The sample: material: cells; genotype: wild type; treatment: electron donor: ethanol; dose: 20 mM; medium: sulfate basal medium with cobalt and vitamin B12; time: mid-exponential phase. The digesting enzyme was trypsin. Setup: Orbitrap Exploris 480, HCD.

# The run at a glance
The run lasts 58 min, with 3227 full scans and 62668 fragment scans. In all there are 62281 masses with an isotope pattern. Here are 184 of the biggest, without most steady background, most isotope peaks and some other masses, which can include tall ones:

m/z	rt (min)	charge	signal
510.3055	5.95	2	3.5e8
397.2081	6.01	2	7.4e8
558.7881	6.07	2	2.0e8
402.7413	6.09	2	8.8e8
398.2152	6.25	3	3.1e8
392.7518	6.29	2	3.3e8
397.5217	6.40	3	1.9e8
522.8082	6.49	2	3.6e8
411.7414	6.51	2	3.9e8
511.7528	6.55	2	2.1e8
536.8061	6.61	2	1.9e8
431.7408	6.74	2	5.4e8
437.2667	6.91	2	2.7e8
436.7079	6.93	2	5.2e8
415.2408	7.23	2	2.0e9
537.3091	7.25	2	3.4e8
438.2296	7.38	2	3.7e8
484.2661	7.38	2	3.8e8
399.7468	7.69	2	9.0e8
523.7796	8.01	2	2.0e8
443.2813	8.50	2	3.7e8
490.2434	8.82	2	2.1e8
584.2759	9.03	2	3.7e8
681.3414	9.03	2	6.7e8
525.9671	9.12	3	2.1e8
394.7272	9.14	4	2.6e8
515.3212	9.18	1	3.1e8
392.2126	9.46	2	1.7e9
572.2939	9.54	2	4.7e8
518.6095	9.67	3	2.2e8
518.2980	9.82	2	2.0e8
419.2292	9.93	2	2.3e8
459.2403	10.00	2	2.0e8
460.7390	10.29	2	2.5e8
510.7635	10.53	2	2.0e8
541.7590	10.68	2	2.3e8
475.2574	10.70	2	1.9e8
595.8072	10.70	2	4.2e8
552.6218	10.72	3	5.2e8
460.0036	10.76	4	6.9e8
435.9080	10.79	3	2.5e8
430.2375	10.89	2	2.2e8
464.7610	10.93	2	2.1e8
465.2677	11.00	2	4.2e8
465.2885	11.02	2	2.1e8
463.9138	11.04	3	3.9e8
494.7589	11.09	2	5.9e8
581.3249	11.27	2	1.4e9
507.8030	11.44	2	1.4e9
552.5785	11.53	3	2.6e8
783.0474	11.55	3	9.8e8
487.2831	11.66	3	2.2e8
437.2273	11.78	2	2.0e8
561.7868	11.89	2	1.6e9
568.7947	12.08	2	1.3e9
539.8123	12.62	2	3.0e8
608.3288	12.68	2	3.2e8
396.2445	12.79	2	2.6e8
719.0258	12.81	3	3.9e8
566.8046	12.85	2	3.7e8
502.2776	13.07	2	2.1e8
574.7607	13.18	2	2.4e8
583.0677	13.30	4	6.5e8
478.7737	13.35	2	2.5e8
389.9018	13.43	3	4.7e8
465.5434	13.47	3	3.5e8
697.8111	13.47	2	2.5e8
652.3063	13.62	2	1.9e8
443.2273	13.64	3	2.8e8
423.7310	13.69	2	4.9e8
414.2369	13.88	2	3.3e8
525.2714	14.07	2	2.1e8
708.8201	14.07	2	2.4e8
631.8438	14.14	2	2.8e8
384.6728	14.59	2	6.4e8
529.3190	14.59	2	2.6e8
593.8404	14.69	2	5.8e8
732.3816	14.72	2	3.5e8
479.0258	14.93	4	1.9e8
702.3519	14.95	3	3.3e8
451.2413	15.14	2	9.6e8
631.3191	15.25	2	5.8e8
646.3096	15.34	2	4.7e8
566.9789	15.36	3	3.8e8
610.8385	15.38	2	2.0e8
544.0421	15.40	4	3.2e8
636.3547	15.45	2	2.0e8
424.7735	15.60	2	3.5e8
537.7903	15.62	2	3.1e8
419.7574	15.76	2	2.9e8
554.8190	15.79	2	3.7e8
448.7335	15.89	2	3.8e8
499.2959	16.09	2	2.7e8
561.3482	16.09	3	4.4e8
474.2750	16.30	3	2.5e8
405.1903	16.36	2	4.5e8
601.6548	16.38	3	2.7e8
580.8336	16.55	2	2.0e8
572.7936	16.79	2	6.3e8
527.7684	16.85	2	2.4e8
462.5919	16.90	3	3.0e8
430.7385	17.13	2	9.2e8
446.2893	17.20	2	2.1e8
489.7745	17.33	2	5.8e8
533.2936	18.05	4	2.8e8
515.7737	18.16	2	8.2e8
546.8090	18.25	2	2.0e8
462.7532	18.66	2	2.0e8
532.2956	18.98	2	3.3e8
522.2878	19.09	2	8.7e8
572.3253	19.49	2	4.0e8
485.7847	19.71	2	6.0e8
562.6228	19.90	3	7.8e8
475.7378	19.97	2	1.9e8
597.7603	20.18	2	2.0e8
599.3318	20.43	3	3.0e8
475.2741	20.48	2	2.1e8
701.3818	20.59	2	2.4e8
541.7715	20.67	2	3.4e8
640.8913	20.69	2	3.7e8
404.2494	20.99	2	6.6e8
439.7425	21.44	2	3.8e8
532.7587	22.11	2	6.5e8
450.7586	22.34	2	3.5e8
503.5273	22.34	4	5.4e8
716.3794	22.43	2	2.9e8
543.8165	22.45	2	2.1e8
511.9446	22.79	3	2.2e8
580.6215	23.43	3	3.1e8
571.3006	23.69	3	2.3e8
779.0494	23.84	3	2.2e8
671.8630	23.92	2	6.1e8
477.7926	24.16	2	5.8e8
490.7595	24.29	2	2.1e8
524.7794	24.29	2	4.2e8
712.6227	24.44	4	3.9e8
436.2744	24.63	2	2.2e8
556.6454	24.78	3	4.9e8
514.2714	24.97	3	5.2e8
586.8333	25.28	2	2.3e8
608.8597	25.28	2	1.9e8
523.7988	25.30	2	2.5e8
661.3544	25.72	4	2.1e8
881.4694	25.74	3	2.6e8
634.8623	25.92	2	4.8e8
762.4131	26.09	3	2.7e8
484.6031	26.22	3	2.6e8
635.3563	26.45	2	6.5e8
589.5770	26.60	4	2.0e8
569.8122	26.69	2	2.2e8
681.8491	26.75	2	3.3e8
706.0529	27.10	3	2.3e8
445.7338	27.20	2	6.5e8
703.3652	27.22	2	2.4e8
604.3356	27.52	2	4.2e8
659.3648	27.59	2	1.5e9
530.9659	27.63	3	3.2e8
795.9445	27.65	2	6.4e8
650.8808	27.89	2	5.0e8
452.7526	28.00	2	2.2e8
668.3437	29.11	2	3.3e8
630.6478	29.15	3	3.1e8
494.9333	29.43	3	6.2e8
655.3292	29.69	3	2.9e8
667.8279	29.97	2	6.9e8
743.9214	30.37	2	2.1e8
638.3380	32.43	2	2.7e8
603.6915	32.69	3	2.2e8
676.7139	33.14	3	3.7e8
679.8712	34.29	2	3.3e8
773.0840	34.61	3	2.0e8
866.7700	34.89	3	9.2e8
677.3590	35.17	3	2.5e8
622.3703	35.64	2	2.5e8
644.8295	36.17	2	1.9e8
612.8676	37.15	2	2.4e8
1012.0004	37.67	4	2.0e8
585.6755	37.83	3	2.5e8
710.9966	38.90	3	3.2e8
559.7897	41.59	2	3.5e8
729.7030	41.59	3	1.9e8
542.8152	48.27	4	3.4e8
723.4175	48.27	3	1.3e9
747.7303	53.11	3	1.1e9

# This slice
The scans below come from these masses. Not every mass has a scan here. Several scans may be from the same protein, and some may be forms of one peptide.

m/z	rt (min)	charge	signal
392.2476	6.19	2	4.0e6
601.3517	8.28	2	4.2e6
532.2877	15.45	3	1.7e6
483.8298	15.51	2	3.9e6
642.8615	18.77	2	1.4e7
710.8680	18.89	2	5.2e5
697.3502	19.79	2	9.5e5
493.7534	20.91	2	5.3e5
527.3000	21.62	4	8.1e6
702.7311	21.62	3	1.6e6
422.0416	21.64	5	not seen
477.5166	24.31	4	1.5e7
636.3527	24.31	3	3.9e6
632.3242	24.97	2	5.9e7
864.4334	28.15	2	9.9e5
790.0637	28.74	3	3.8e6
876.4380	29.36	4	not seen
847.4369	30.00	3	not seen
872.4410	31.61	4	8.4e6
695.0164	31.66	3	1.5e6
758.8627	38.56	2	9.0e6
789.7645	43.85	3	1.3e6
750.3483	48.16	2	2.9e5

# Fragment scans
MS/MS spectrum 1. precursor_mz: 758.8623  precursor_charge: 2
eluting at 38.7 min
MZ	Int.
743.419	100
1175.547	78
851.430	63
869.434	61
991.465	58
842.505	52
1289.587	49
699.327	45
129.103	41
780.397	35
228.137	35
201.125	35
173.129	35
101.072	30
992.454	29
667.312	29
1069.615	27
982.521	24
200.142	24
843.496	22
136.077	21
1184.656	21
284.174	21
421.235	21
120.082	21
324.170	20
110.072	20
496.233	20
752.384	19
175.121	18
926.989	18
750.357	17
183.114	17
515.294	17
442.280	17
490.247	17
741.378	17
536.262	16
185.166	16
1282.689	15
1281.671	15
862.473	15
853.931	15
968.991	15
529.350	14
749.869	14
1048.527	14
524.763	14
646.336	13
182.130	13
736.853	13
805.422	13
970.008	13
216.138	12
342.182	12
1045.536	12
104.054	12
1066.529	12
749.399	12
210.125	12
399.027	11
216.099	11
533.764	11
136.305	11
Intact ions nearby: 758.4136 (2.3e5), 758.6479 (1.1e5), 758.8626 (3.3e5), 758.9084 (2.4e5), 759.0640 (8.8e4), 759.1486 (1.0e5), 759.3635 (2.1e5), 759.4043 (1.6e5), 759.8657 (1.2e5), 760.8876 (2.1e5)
Interpretation: QVNPSPYMFFMR [fairly confident]
Ion assignments: a1 (101.072) | imm M (104.054) | imm F (120.082) | imm Y (136.077) | y1 (175.121) | a2 (200.142) | b2-H2O (210.125) | b2 (228.137) | b3-H2O (324.170) | b3 (342.182) | y7++ (496.233) | p-H2O++ (749.869) | p-NH3++ (750.357) | y7 (991.465) | y9 (1175.547) | y10 (1289.587)

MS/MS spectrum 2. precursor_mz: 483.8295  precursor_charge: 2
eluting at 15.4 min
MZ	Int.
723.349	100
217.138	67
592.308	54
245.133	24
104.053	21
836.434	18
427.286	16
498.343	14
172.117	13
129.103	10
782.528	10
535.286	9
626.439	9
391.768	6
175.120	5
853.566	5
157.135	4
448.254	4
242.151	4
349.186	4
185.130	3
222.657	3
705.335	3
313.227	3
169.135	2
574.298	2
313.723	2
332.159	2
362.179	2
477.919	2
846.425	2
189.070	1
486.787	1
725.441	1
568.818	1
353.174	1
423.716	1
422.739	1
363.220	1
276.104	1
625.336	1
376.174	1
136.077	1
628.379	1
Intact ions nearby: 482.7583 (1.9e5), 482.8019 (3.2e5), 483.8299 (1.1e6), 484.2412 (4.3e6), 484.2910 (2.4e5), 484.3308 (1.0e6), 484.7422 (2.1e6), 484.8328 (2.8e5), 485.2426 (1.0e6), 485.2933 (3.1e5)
Interpretation: IAGVKPLLR [confident]
Ion assignments: a2 (157.135) | y1 (175.120) | b2 (185.130) | b3 (242.151) | y5++ (313.723) | y7++ (391.768) | y8++ (427.286) | y4 (498.343) | y5 (626.439) | y7 (782.528) | y8 (853.566)
Likely also present: MLMGSVSSR, 2+, precursor 484.24. Ions: b2 (245.133) | y3 (349.186) | b3 (376.174) | y4 (448.254) | y5 (535.286) | y6 (592.308) | y7 (723.349) | y8 (836.434)

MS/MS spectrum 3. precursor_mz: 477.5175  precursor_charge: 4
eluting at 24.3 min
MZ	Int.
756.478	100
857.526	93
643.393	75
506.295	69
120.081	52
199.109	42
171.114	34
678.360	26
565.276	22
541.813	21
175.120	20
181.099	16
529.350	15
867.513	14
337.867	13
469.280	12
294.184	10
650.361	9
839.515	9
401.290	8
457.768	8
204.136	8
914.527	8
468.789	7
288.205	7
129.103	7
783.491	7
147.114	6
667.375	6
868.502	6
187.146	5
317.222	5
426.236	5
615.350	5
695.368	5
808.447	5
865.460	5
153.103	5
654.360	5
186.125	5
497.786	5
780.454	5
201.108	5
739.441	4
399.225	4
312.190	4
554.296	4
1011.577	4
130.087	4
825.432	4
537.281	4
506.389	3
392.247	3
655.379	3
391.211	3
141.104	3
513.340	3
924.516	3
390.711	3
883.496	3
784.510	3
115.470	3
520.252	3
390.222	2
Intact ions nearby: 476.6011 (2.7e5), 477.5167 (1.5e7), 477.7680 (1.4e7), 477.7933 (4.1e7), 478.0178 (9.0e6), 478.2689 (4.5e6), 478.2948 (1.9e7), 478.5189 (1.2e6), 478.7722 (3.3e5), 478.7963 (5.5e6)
Interpretation: IEHANIFAPMNRPVLGK [confident]
Ion assignments: imm F (120.081) | y1-H2O (129.103) | y1-NH3 (130.087) | y1 (147.114) | y2-H2O (186.125) | y2 (204.136) | y3 (317.222) | y9+++ (337.867) | y7++ (392.247) | y8++ (457.768) | y9-NH3++ (497.786) | y9++ (506.295) | y5 (513.340) | a5 (537.281) | y10++ (541.813) | b5 (565.276) | y11++ (615.350) | a6 (650.361) | b6 (678.360) | int. PMNRPV (695.368) | y7 (783.491) | b7 (825.432) | y8 (914.527) | y9 (1011.577)
Likely also present: PTINQLIR, 2+, precursor 477.79. Ions: y1 (175.120) | b2 (199.109) | y2 (288.205) | y3 (401.290) | b4 (426.236) | y4 (529.350) | b5 (554.296) | y5 (643.393) | y6 (756.478) | y7 (857.526)

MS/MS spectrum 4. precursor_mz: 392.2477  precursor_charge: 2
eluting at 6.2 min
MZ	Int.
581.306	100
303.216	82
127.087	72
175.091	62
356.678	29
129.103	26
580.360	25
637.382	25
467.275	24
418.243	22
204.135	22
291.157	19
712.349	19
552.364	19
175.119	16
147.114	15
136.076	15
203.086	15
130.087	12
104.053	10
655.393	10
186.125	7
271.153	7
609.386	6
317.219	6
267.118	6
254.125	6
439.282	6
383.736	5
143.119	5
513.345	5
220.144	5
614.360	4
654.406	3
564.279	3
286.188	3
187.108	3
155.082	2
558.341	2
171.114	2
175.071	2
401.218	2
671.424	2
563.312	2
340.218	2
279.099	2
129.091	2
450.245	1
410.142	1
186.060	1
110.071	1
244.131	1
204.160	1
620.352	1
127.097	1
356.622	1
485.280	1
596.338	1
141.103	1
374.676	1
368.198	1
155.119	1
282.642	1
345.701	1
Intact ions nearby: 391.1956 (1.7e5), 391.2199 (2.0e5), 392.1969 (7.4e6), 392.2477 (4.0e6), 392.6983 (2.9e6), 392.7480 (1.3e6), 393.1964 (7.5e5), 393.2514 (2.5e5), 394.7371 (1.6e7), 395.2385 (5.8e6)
Against scan 3, this peptide measures about 1123.56 Da lighter. Shared peaks include that scan's y1, y2, y3 and y5.
Interpretation: NRPVLGK [confident]
Ion assignments: y1-H2O (129.103) | y1-NH3 (130.087) | y1 (147.114) | y2-H2O (186.125) | y2-NH3 (187.108) | y2 (204.135) | b2-NH3 (254.125) | b2 (271.153) | y3 (317.219) | p-NH3++ (383.736) | a4 (439.282) | b4-NH3 (450.245) | b4 (467.275) | y5 (513.345) | a5 (552.364) | b5 (580.360) | a6 (609.386) | b6-NH3 (620.352) | b6 (637.382)

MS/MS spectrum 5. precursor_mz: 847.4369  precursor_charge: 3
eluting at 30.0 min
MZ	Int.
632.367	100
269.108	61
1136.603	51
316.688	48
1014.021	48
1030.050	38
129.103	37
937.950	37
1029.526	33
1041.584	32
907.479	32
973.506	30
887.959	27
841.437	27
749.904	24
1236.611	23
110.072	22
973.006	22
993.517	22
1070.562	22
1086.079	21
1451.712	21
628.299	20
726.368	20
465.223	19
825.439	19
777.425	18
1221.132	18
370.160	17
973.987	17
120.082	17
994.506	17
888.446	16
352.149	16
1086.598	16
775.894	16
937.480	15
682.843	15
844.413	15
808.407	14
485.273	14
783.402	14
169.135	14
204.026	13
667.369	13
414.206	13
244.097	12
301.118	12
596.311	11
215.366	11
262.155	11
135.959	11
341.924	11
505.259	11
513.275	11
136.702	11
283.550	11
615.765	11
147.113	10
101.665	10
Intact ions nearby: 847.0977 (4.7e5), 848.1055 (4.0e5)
Interpretation: MHTIIAVSSEGPTLADAVDPRFGR [fairly confident]
Ion assignments: imm H (110.072) | imm F (120.082) | b2 (269.108) | y5++ (316.688) | b3-H2O (352.149) | b3 (370.160) | b4-H2O (465.223) | b5 (596.311) | y5 (632.367) | b6 (667.369) | p-H2O+++ (841.437) | y16++ (844.413) | y17++ (887.959) | b18-H2O++ (888.446) | y18++ (937.480) | y19++ (973.006) | y19++ isotope (973.506) | b20-H2O++ (994.506) | y20++ (1029.526) | y21++ (1086.079) | y22++ (1136.603)

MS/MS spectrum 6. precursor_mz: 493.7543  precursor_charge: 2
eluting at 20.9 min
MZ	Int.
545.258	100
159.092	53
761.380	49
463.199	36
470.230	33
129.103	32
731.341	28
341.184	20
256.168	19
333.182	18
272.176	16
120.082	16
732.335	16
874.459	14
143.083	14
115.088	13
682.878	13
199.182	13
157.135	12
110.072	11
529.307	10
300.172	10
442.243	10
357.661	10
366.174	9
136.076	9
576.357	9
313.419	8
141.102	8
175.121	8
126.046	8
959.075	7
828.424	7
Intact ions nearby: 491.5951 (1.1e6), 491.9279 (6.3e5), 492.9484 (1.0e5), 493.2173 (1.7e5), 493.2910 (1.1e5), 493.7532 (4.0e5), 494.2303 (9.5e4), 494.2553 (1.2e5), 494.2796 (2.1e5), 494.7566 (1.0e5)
Interpretation: AALWPDKEG [confident]
Ion assignments: a2 (115.088) | b2 (143.083) | imm W (159.092) | b3 (256.168) | int. LW-CO (272.176) | int. LW (300.172) | y3 (333.182) | int. PDK (341.184) | y6-NH3++ (357.661) | y6++ (366.174) | b4 (442.243) | int. PDKE (470.230) | y5 (545.258) | y6 (731.341)

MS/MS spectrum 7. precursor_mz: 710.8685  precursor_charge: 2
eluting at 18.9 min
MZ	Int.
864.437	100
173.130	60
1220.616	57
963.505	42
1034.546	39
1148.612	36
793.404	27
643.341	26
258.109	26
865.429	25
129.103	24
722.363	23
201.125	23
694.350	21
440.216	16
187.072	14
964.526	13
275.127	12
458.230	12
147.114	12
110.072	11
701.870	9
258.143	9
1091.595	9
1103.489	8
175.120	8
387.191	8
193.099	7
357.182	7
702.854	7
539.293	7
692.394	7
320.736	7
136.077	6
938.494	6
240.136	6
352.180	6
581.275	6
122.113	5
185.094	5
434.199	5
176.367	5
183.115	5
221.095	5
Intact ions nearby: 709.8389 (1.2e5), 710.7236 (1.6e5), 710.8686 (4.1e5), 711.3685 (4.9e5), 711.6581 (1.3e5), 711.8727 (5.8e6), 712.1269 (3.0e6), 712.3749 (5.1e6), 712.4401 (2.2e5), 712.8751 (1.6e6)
Interpretation: TVGEAVAAYRAGQAG [confident]
Ion assignments: imm Y (136.077) | a2 (173.130) | b2-H2O (183.115) | int. GE (187.072) | b2 (201.125) | b3-H2O (240.136) | y3-NH3 (258.109) | b3 (258.143) | int. VGEA (357.182) | b4 (387.191) | b5-H2O (440.216) | b5 (458.230) | b6-H2O (539.293) | p-H2O++ (701.870) | y7 (722.363) | y8 (793.404) | y9 (864.437) | y10 (963.505) | y11 (1034.546) | y13 (1220.616)

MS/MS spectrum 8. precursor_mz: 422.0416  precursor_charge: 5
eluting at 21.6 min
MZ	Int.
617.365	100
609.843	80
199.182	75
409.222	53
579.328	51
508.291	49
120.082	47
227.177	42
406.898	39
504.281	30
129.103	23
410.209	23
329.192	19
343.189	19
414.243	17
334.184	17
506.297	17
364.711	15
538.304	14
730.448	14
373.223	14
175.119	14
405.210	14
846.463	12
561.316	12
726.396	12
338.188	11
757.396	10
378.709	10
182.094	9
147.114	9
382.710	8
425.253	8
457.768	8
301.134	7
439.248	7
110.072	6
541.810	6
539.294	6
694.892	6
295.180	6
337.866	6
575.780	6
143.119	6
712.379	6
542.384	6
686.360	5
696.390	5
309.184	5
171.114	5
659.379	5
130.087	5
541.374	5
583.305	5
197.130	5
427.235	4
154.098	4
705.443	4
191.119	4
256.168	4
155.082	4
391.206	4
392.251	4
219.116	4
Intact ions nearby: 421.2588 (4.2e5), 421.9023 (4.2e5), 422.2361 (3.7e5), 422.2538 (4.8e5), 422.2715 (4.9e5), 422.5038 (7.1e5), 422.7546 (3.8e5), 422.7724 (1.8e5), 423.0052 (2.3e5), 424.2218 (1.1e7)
Compared with scan 3, the neutral mass is about 199.13 Da heavier. The peaks in common include that scan's y1, y7++, y8++, y9++, y9+++ and y10++.
Interpretation: AKIEHANIFAPMNRPVLGK [fairly confident]
Ion assignments: imm H (110.072) | imm F (120.082) | y1-H2O (129.103) | y1-NH3 (130.087) | y1 (147.114) | y9+++ (337.866) | b7++ (382.710) | y7++ (392.251) | b8++ (439.248) | y8++ (457.768) | b9-NH3++ (504.281) | y9++ (506.297) | b10-H2O++ (539.294) | y10++ (541.810) | b5-H2O (561.316) | b5 (579.328)

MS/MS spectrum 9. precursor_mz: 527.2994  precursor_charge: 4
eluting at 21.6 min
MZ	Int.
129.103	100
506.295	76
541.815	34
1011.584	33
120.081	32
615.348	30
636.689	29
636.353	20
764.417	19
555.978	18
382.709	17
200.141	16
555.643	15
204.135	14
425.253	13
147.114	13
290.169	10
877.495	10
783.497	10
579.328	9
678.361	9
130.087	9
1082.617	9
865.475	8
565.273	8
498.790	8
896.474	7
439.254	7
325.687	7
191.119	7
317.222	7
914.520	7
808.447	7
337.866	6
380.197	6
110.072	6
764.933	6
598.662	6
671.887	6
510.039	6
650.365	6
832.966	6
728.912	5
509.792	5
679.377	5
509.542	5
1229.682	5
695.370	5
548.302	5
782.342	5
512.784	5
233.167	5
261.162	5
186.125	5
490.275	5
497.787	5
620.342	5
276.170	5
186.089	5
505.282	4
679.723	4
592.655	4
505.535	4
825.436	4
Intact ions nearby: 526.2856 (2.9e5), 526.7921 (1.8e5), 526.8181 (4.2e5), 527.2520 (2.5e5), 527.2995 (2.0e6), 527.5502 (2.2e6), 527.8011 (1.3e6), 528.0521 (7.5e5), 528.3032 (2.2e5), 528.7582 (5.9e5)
Same neutral mass as scan 8, in a different charge state and at about the same time. Shared peaks include that scan's b5, b7++, b8++, y1, y9++, y9+++ and y10++.
Interpretation: AKIEHANIFAPMNRPVLGK [confident]
Ion assignments: imm H (110.072) | imm F (120.081) | y1-H2O (129.103) | y1-NH3 (130.087) | y1 (147.114) | int. AN (186.089) | y2-H2O (186.125) | b2 (200.141) | y2 (204.135) | int. IF-CO (233.167) | int. IF (261.162) | b5++ (290.169) | y3 (317.222) | b6++ (325.687) | y9+++ (337.866) | int. IEH (380.197) | b7++ (382.709) | b8++ (439.254) | y9-NH3++ (497.787) | y9++ (506.295) | y18++++ (509.542) | y18++++ isotope (509.792) | y18++++ 2nd isotope (510.039) | b9++ (512.784) | y10++ (541.815) | b10++ (548.302) | y15+++ (555.643) | y15+++ isotope (555.978) | b5 (579.328) | y16+++ (598.662) | y11++ (615.348) | y17+++ (636.353) | y17+++ isotope (636.689) | b6 (650.365) | y12++ (671.887) | int. PMNRPV (695.370) | y13++ (728.912) | b7 (764.417) | y7 (783.497) | y15++ (832.966) | b8 (877.495) | y8 (914.520) | y9 (1011.584) | y10 (1082.617) | y11 (1229.682)

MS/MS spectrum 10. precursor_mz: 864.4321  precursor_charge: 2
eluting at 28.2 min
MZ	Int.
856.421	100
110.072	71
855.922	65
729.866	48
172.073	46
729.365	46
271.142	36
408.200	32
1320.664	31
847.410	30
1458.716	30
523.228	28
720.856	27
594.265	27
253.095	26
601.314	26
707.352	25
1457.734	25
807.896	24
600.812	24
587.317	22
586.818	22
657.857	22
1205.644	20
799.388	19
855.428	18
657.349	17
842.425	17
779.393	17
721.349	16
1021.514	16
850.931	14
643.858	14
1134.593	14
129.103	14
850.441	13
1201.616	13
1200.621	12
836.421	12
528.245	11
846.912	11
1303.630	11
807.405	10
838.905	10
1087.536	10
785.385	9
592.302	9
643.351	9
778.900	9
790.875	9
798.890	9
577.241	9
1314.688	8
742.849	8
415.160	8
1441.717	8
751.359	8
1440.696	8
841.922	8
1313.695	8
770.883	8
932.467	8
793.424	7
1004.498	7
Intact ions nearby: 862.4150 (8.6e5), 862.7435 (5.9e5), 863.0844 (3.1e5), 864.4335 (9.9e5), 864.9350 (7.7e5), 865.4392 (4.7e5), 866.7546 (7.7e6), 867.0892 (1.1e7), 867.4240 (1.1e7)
Interpretation: none found

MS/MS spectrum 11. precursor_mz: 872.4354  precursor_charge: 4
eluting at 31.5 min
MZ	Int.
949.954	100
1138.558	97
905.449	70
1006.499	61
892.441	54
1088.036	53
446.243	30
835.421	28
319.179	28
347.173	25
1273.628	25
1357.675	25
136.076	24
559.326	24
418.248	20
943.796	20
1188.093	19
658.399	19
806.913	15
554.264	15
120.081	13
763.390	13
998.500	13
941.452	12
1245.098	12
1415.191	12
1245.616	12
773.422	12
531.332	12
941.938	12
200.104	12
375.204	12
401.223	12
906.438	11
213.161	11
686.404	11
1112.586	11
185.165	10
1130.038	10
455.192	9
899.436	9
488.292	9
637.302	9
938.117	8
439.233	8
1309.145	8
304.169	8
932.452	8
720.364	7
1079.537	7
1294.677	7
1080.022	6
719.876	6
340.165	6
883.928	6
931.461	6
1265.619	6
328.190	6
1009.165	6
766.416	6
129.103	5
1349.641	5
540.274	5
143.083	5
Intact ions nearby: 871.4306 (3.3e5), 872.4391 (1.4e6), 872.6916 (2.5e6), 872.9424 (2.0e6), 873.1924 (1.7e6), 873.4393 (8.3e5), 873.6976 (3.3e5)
Interpretation: AAGFVLVDPAGNVTYLDNGSSQAMAHGAGLEAARR [fairly confident]
Ion assignments: imm F (120.081) | imm Y (136.076) | b2 (143.083) | int. VL-CO (185.165) | b3 (200.104) | int. VL (213.161) | int. GFV (304.169) | a4 (319.179) | int. LVD (328.190) | int. PAGN (340.165) | b4 (347.173) | int. AGFV (375.204) | a5 (418.248) | int. PAGNV (439.233) | b5 (446.243) | a6 (531.332) | b6 (559.326) | b7 (658.399) | y14++ (719.876) | y15++ (763.390) | b8 (773.422) | y16++ (806.913) | y17++ (835.421) | y18-NH3++ (883.928) | y18++ (892.441) | y27+++ (905.449) | y19-NH3++ (941.452) | y28+++ (943.796) | y19++ (949.954) | y20++ (1006.499) | y21-NH3++ (1079.537) | y21++ (1088.036) | b12 (1112.586) | y22-NH3++ (1130.038) | y22++ (1138.558) | y23++ (1188.093) | y24++ (1245.098) | y25++ (1273.628) | b14-H2O (1294.677) | y26++ (1309.145) | b28-NH3++ (1349.641) | y27++ (1357.675) | y28++ (1415.191)

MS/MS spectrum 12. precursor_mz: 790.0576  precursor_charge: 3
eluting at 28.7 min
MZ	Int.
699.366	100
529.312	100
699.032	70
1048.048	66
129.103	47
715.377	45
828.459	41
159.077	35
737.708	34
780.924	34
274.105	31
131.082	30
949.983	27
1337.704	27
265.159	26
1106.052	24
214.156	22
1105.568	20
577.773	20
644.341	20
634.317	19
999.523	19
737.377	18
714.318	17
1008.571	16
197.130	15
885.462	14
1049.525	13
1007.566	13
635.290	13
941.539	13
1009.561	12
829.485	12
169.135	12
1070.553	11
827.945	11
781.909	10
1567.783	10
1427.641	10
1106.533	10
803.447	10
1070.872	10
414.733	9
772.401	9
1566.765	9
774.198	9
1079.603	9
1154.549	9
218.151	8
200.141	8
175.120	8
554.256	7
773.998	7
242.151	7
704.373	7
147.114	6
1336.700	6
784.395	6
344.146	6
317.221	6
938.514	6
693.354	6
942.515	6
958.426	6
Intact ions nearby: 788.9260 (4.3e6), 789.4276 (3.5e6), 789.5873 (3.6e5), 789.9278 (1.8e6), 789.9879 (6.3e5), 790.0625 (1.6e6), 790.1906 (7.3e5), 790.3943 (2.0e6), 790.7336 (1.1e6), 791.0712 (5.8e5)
Interpretation: SADPVEDDRLAEELLADPKER [fairly confident]
Ion assignments: a2 (131.082) | b2 (159.077) | int. PV-CO (169.135) | y1 (175.120) | int. PV (197.130) | y4++ (265.159) | b3 (274.105) | int. VED (344.146) | y7++ (414.733) | y4 (529.312) | y5 (644.341) | y18+++ (699.032) | y18+++ isotope (699.366) | b13++ (714.318) | y6 (715.377) | y19+++ (737.377) | y19+++ isotope (737.708) | p-NH3+++ (784.395) | y14++ (827.945) | y7 (828.459) | y15++ (885.462) | y8 (941.539) | y16++ (949.983) | y17++ (999.523) | y18++ (1048.048) | y19++ (1105.568) | b13 (1427.641)

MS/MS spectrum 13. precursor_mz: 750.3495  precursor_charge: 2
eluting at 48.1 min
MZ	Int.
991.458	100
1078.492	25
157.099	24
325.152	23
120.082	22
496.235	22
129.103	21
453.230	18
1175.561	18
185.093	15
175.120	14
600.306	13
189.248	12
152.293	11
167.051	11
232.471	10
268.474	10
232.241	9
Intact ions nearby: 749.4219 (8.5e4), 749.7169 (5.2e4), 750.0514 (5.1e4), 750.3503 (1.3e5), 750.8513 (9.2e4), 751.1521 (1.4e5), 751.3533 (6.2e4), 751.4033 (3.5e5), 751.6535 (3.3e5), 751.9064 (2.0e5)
Compared with scan 1, the neutral mass is about 17.03 Da lighter. Shared peaks include scan 1's y1, y7 and y7++. Shifted by that mass: scan 1's b3 to 325.152.
Interpretation: [Gln->pyro-Glu]-QVNPSPYMFFMR [confident]
Ion assignments: imm F (120.082) | int. PS-CO (157.099) | y1 (175.120) | int. PS (185.093) | b3 (325.152) | y3 (453.230) | y7++ (496.235) | y4 (600.306) | y7 (991.458) | y8 (1078.492)

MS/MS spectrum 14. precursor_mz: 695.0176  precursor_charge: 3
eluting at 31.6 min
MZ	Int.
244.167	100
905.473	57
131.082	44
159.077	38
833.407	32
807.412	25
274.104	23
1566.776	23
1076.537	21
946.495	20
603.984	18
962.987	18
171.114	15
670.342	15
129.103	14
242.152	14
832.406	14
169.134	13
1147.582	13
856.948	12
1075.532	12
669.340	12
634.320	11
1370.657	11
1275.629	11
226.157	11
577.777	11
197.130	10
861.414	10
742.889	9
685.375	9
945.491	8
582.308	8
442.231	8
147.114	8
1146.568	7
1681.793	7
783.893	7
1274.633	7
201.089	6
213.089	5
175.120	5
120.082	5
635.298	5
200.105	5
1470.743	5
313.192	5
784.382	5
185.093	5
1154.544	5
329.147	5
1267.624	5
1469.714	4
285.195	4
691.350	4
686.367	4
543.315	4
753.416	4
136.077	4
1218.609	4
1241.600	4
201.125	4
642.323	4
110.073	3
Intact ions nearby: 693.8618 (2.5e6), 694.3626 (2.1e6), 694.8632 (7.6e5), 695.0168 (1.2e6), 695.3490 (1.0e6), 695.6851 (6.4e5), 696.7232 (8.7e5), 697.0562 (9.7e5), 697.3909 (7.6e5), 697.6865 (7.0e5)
Against scan 12, the neutral mass is about 285.12 Da lighter. The peaks in common include that scan's b2 and b3. Moved by the same mass, divided by the ion's charge: that scan's y14++ to 685.375 (y12++ here), y15++ to 742.889 (y13++ here), y16++ to 807.412 (y14++ here), y17++ to 856.948 (y15++ here), y18++ to 905.473 (y16++ here).
Interpretation: SADPVEDDRLAEELLADPK [confident]
Ion assignments: y1-H2O (129.103) | a2 (131.082) | y1 (147.114) | b2 (159.077) | int. PV-CO (169.134) | int. DP-CO (185.093) | int. PV (197.130) | int. AE (201.089) | int. DP (213.089) | y2-H2O (226.157) | y2 (244.167) | b3 (274.104) | y5 (543.315) | y16+++ (603.984) | y17+++ (642.323) | y12++ (685.375) | y13++ (742.889) | y14++ (807.412) | y15++ (856.948) | y16++ (905.473) | y17++ (962.987)
Likely also present: IGAAELYSPYFR, 2+, precursor 693.86. Ions: b2 (171.114) | y1 (175.120) | b3 (242.152) | b4 (313.192) | b5 (442.231) | y4 (582.308) | y5 (669.340) | y6 (832.406) | y7 (945.491)

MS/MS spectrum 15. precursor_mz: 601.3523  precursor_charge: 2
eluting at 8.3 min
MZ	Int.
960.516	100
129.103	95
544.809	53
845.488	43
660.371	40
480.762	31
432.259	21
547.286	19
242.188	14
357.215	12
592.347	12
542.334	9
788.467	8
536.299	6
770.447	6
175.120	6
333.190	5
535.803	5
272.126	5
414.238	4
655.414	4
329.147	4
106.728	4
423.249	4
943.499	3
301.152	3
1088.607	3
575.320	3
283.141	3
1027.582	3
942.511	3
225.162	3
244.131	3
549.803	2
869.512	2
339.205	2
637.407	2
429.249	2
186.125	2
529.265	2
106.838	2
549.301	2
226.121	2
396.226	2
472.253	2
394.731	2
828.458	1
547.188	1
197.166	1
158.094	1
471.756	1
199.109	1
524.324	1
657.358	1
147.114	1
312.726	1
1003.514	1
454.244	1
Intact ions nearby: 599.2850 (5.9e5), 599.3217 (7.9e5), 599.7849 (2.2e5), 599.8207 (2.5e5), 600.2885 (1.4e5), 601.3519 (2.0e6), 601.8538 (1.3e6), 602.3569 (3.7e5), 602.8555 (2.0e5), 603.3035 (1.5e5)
Interpretation: LKDGKLDVSAR [confident]
Ion assignments: y1-NH3 (158.094) | y1 (175.120) | int. GK (186.125) | b2-NH3 (225.162) | b2 (242.188) | int. KD (244.131) | int. KDG (301.152) | y3 (333.190) | b3-H2O (339.205) | b3 (357.215) | b4-H2O (396.226) | b4 (414.238) | y8++ (423.249) | int. KDGK (429.249) | y4 (432.259) | y9-H2O++ (471.756) | y9-NH3++ (472.253) | y9++ (480.762) | b5-H2O (524.324) | y10-H2O++ (535.803) | y10-NH3++ (536.299) | b5 (542.334) | y10++ (544.809) | y5 (547.286) | p-H2O++ (592.347) | b6-H2O (637.407) | b6 (655.414) | y6 (660.371) | b7 (770.447) | y7 (788.467) | y8-NH3 (828.458) | y8 (845.488) | b8 (869.512) | y9-H2O (942.511) | y9 (960.516) | b10 (1027.582) | y10 (1088.607)

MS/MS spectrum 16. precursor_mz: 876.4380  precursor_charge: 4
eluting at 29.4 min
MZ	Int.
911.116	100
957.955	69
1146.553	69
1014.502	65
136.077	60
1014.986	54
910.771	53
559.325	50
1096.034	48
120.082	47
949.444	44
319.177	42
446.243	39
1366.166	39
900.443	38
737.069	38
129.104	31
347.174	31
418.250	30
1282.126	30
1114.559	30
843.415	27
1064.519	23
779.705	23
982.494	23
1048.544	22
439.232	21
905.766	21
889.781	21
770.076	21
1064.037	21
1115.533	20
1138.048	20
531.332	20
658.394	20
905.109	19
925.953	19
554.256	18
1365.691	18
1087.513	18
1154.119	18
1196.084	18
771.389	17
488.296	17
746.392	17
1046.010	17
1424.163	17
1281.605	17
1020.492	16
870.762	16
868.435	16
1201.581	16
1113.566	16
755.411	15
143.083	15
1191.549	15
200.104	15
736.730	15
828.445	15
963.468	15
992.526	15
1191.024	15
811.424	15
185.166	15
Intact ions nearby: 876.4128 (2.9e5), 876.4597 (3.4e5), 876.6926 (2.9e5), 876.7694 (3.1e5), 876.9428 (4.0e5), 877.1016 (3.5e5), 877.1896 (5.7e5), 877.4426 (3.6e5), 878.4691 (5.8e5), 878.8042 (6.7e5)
Compared with scan 11, the neutral mass is about 16.01 Da heavier. Shared peaks include that scan's b2, b3, b4, b5, b6 and b7. Moved by the same mass, divided by the ion's charge: scan 11's y15++ to 771.389, y17++ to 843.415, y18++ to 900.443, y19++ to 957.955, y20++ to 1014.502.
Interpretation: AAGFVLVDPAGNVTYLDNGSSQAM[Oxidation]AHGAGLEAARR [confident]
Ion assignments: imm F (120.082) | imm Y (136.077) | b2 (143.083) | b3 (200.104) | a4 (319.177) | b4 (347.174) | a5 (418.250) | int. PAGNV (439.232) | b5 (446.243) | a6 (531.332) | b6 (559.325) | b7 (658.394) | b8-H2O (755.411) | y15++ (771.389) | y17++ (843.415) | y18-CH4SO++ (868.435) | y18++ (900.443) | y27+++ (910.771) | y19-CH4SO++ (925.953) | y19-NH3++ (949.444) | y19++ (957.955) | y20-CH4SO++ (982.494) | y20++ (1014.502) | y21-NH3++ (1087.513) | y21++ (1096.034) | y22-CH4SO++ (1114.559) | y22-NH3++ (1138.048) | y22++ (1146.553) | y23++ (1196.084) | y25++ (1281.605) | y27++ (1365.691) | b28++ (1366.166)

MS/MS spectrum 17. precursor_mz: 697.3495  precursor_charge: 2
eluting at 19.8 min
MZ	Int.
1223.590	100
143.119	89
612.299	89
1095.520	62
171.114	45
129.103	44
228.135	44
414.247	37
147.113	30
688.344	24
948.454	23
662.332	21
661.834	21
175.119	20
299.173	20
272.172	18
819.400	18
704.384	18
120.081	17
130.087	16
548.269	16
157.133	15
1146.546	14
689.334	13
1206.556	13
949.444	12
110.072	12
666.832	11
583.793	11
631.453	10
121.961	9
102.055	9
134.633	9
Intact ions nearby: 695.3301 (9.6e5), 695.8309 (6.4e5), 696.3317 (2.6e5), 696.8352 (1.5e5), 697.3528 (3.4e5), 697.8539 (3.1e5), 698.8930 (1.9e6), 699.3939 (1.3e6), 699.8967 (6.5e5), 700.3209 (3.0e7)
Interpretation: AVGAFEDRWNTK [confident]
Ion assignments: imm E (102.055) | imm F (120.081) | y1-H2O (129.103) | y1-NH3 (130.087) | a2 (143.119) | y1 (147.113) | b2 (171.114) | b3 (228.135) | b4 (299.173) | y8++ (548.269) | y9++ (583.793) | y10++ (612.299) | y11++ (661.834) | y11++ isotope (662.332) | p-H2O++ (688.344) | y5 (704.384) | y6 (819.400) | y7 (948.454) | y8 (1095.520) | b10 (1146.546) | y10-NH3 (1206.556) | y10 (1223.590)

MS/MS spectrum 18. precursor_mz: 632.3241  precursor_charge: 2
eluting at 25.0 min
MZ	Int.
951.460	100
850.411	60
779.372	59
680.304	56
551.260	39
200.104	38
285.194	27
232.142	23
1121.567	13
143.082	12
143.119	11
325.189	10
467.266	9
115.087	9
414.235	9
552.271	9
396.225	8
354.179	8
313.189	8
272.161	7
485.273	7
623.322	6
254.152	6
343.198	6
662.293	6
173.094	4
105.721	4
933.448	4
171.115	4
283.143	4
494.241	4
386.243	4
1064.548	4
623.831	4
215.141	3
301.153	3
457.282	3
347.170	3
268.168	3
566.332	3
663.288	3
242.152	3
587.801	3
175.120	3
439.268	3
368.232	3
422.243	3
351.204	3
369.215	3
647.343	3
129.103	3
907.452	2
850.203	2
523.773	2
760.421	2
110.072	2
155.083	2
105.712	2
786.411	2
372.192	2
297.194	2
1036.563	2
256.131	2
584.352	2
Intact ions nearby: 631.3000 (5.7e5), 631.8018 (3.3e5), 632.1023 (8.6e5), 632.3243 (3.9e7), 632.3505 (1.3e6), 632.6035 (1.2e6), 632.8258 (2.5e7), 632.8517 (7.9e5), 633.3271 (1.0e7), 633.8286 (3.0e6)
Interpretation: AAGLTAVEGFDGR [confident]
Ion assignments: a2 (115.087) | b2 (143.082) | int. GL-CO (143.119) | int. TA-H2O (155.083) | int. GL (171.115) | int. TA (173.094) | y1 (175.120) | b3 (200.104) | int. LT (215.141) | y2 (232.142) | int. AGL (242.152) | int. GLT-H2O (254.152) | int. GLT (272.161) | a4 (285.194) | b4 (313.189) | int. AGLT (343.198) | y3 (347.170) | a5 (386.243) | b5-H2O (396.225) | b5 (414.235) | a6 (457.282) | b6-H2O (467.266) | b6 (485.273) | y4 (494.241) | y10-H2O++ (523.773) | y5 (551.260) | b7-H2O (566.332) | y12-H2O++ (587.801) | p-H2O++ (623.322) | y6-H2O (662.293) | y6 (680.304) | y7 (779.372) | y8 (850.411) | y9-H2O (933.448) | y9 (951.460) | y10 (1064.548) | y11 (1121.567)
Likely also present: RTATGEIGHLPYDKLIIATGSSPK, 4+, precursor 632.10. Ions: y7 (647.343) | y8 (760.421) | b8 (786.411) | b10 (1036.563)

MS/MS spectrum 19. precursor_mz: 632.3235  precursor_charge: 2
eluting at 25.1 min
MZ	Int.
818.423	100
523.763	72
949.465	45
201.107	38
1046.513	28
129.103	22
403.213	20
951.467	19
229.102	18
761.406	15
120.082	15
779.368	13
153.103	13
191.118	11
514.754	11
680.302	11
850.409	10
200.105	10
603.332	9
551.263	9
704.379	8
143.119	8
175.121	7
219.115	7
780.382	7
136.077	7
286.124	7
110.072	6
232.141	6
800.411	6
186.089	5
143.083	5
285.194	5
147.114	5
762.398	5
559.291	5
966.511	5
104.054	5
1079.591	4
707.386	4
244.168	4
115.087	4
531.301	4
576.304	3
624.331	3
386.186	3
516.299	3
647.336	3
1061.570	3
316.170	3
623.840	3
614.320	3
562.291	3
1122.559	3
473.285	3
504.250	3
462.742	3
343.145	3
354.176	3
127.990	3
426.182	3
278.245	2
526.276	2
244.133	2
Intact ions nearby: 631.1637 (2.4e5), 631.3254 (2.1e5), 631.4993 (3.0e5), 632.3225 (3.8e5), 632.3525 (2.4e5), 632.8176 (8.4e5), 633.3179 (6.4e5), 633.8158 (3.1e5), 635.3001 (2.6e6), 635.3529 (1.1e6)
The same precursor as scan 18 and at about the same time. Recurring here: that scan's b3, y1, y2, y5, y6, y7, y8 and y9.
Interpretation: AAGLTAVEGFDGR [confident]
Ion assignments: a2 (115.087) | imm F (120.082) | b2 (143.083) | y1 (175.121) | b3 (200.105) | y2 (232.141) | y10-H2O++ (523.763) | y5 (551.263) | y6 (680.302) | y7 (779.368) | y8 (850.409) | y9 (951.467) | y10-H2O (1046.513)

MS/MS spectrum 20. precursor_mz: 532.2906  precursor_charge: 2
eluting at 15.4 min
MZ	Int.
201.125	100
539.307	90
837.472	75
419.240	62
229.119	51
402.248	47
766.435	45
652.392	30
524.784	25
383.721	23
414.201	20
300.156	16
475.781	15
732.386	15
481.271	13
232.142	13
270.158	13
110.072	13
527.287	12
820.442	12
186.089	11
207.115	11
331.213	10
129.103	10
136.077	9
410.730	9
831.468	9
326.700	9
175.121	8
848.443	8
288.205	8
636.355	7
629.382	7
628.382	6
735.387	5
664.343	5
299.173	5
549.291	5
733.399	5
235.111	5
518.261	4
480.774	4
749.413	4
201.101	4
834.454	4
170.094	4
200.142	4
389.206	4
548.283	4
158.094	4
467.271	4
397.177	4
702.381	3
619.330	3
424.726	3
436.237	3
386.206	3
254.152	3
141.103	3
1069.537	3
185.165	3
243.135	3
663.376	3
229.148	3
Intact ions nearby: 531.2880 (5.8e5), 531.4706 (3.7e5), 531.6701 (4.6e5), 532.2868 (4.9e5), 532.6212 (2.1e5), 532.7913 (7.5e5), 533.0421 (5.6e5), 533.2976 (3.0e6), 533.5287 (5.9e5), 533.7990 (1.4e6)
Interpretation: RYDLANVGR [leaning]
Ion assignments: imm Y (136.077) | y1-NH3 (158.094) | y1 (175.121) | y2 (232.142) | y3 (331.213) | b8-H2O++ (436.237) | b4 (548.283) | b5 (619.330) | y6 (629.382)

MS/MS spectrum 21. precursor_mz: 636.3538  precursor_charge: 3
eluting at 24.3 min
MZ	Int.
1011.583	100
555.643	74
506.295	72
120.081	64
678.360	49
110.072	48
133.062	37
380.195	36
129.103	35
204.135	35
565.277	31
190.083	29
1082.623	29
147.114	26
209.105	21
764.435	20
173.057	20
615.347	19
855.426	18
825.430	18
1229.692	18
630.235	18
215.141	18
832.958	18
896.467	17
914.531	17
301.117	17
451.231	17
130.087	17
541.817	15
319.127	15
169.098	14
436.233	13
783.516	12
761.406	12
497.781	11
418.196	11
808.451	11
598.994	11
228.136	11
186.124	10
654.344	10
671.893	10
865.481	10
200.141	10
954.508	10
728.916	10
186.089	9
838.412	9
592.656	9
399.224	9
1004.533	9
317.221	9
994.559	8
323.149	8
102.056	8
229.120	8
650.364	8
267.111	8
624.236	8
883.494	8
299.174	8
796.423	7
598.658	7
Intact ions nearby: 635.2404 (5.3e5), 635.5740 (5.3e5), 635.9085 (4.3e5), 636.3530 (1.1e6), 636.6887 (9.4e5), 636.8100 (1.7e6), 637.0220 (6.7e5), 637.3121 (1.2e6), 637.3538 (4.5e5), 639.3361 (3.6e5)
The same neutral mass as scan 3, at another charge and at about the same time. Recurring here: that scan's y1, y2, y3, y8, y9, y9++, y10++ and y11++.
Interpretation: IEHANIFAPMNRPVLGK [confident]
Ion assignments: imm E (102.056) | imm H (110.072) | imm F (120.081) | y1-H2O (129.103) | y1-NH3 (130.087) | y1 (147.114) | int. AP (169.098) | int. AN (186.089) | y2-H2O (186.124) | int. NI-CO (200.141) | y2 (204.135) | int. HA (209.105) | a2 (215.141) | int. NI (228.136) | int. EH (267.111) | int. ANI (299.174) | y3 (317.221) | int. HAN (323.149) | b3 (380.195) | int. HANI (436.233) | b4 (451.231) | y9-NH3++ (497.781) | y9++ (506.295) | y10++ (541.817) | y15+++ (555.643) | b5 (565.277) | y16+++ (598.658) | y16+++ isotope (598.994) | y11++ (615.347) | a6 (650.364) | y12++ (671.893) | b6 (678.360) | y13++ (728.916) | y14++ (764.435) | b7 (825.430) | y15++ (832.958) | b8 (896.467) | y8 (914.531) | y9-NH3 (994.559) | y9 (1011.583) | y10 (1082.623) | y11 (1229.692)

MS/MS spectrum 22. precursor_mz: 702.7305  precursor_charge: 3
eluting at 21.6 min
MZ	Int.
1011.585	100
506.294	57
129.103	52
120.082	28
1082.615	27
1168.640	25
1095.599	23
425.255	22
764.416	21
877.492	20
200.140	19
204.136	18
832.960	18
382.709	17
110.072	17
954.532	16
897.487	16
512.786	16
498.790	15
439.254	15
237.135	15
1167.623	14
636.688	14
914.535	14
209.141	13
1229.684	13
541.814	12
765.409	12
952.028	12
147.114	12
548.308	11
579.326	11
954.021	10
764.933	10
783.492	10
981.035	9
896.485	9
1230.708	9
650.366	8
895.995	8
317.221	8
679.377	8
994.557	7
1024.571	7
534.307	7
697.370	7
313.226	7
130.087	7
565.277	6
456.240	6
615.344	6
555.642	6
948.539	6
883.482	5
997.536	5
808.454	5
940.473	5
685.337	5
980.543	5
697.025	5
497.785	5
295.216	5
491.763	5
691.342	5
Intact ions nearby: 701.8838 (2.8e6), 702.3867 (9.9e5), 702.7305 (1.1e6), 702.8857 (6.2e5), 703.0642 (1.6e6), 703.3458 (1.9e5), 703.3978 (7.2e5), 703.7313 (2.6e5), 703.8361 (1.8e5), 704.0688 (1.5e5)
The same neutral mass as scan 9, in a different charge state and at about the same time. Recurring here: that scan's y8, y9, y9++, y10, y10++, y11, y11++ and y15++.
Interpretation: AKIEHANIFAPMNRPVLGK [confident]
Ion assignments: imm H (110.072) | imm F (120.082) | y1-H2O (129.103) | y1-NH3 (130.087) | y1 (147.114) | b2 (200.140) | y2 (204.136) | b3-H2O (295.216) | b3 (313.226) | y3 (317.221) | b7++ (382.709) | b8++ (439.254) | y9-NH3++ (497.785) | y9++ (506.294) | b9++ (512.786) | y10++ (541.814) | b10++ (548.308) | b5 (579.326) | y11++ (615.344) | b6 (650.366) | b7 (764.416) | y7 (783.492) | y15++ (832.960) | b8 (877.492) | y16++ (897.487) | y8 (914.535) | b17++ (952.028) | y17++ (954.021) | y17++ isotope (954.532) | b18++ (980.543) | y9-NH3 (994.557) | y9 (1011.585) | b9 (1024.571) | y10 (1082.615) | b10 (1095.599) | y11 (1229.684)

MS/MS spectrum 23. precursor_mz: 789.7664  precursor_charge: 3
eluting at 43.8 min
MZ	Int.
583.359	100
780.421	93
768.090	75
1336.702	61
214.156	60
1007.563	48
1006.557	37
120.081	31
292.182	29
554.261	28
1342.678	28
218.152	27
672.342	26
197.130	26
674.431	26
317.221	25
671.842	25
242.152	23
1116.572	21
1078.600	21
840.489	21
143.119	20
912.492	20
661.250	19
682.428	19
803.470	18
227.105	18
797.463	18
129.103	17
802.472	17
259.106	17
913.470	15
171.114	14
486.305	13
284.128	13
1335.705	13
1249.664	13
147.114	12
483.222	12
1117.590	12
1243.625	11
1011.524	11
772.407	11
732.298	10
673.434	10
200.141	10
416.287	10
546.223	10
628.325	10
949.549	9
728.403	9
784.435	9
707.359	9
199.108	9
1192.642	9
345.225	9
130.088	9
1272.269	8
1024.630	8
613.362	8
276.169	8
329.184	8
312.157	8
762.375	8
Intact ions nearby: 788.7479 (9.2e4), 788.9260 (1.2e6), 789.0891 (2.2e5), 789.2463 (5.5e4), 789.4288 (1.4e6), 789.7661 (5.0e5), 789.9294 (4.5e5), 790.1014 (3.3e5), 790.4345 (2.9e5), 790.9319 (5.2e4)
Interpretation: AVLTDLNILAPEGFDDVPPITR with an M+1 precursor [confident]
Ion assignments: imm F (120.081) | a2 (143.119) | b2 (171.114) | y2 (276.169) | int. PEG (284.128) | y5++ (292.182) | int. DVP (312.157) | y4 (486.305) | int. PEGFD (546.223) | y5 (583.359) | b6 (613.362) | int. PEGFDD (661.250) | y12++ (671.842) | y12++ isotope (672.342) | y6 (682.428) | y13++ (707.359) | y7-NH3 (780.421) | y7 (797.463) | b8 (840.489) | y8 (912.492) | b10 (1024.630) | y10 (1116.572) | y12 (1342.678)

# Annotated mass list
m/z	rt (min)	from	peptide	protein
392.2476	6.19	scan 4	NRPVLGK	Anthranilate synthase component I (A0A4P6HU30)
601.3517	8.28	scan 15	LKDGKLDVSAR	Anthranilate synthase component I (A0A4P6HU30)
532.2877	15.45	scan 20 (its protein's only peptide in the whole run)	RYDLANVGR (uncertain)	rpoB, if the peptide is right (rests on one peptide)
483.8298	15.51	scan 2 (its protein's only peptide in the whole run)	IAGVKPLLR	SPOR domain-containing protein (A0A4P6I4U0) (rests on one peptide)
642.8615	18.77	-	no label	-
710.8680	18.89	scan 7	TVGEAVAAYRAGQAG	Dinitrogenase iron-molybdenum cofactor biosynthesis protein (A0A4P6HJ72)
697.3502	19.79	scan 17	AVGAFEDRWNTK	Glycosyl transferase (A0A4P6HIX8)
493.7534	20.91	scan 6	AALWPDKEG	Glycosyl transferase (A0A4P6HIX8)
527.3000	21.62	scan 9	AKIEHANIFAPMNRPVLGK	Anthranilate synthase component I (A0A4P6HU30)
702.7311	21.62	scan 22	AKIEHANIFAPMNRPVLGK	Anthranilate synthase component I (A0A4P6HU30)
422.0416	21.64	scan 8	AKIEHANIFAPMNRPVLGK	Anthranilate synthase component I (A0A4P6HU30)
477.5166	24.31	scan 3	IEHANIFAPMNRPVLGK	Anthranilate synthase component I (A0A4P6HU30)
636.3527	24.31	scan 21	IEHANIFAPMNRPVLGK	Anthranilate synthase component I (A0A4P6HU30)
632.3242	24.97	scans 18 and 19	AAGLTAVEGFDGR	Dinitrogenase iron-molybdenum cofactor biosynthesis protein (A0A4P6HJ72)
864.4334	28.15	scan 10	no label	-
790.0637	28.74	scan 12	SADPVEDDRLAEELLADPKER	Anthranilate synthase component I (A0A4P6HU30)
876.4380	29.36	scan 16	AAGFVLVDPAGNVTYLDNGSSQAM[Oxidation]AHGAGLEAARR	Dinitrogenase iron-molybdenum cofactor biosynthesis protein (A0A4P6HJ72)
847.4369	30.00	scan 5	MHTIIAVSSEGPTLADAVDPRFGR	Dinitrogenase iron-molybdenum cofactor biosynthesis protein (A0A4P6HJ72)
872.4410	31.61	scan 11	AAGFVLVDPAGNVTYLDNGSSQAMAHGAGLEAARR	Dinitrogenase iron-molybdenum cofactor biosynthesis protein (A0A4P6HJ72)
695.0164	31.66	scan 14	SADPVEDDRLAEELLADPK	Anthranilate synthase component I (A0A4P6HU30)
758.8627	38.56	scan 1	QVNPSPYMFFMR	Anthranilate synthase component I (A0A4P6HU30)
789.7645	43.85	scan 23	AVLTDLNILAPEGFDDVPPITR with an M+1 precursor	Anthranilate synthase component I (A0A4P6HU30)
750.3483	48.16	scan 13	[Gln->pyro-Glu]-QVNPSPYMFFMR	Anthranilate synthase component I (A0A4P6HU30)

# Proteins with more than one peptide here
- Scans 1, 3, 4, 8, 9, 12, 13, 14, 15, 21, 22 and 23: 8 peptides of Anthranilate synthase component I (C3Y92_17745, A0A4P6HU30, Solidesulfovibrio carbinolicus). These scans cover residues 61-71, 92-113, 171-189, 241-252 and 286-306 of its 472 residues.
- Scans 5, 7, 11, 16, 18 and 19: 4 peptides of Dinitrogenase iron-molybdenum cofactor biosynthesis protein (C3Y92_04255, A0A4P6HJ72, Solidesulfovibrio carbinolicus). These scans cover residues 1-59 and 83-110 of its 110 residues.
- Scans 6 and 17: 2 peptides of Glycosyl transferase (C3Y92_03645, A0A4P6HIX8, Solidesulfovibrio carbinolicus). These scans cover residues 171-182 and 874-882 of its 882 residues.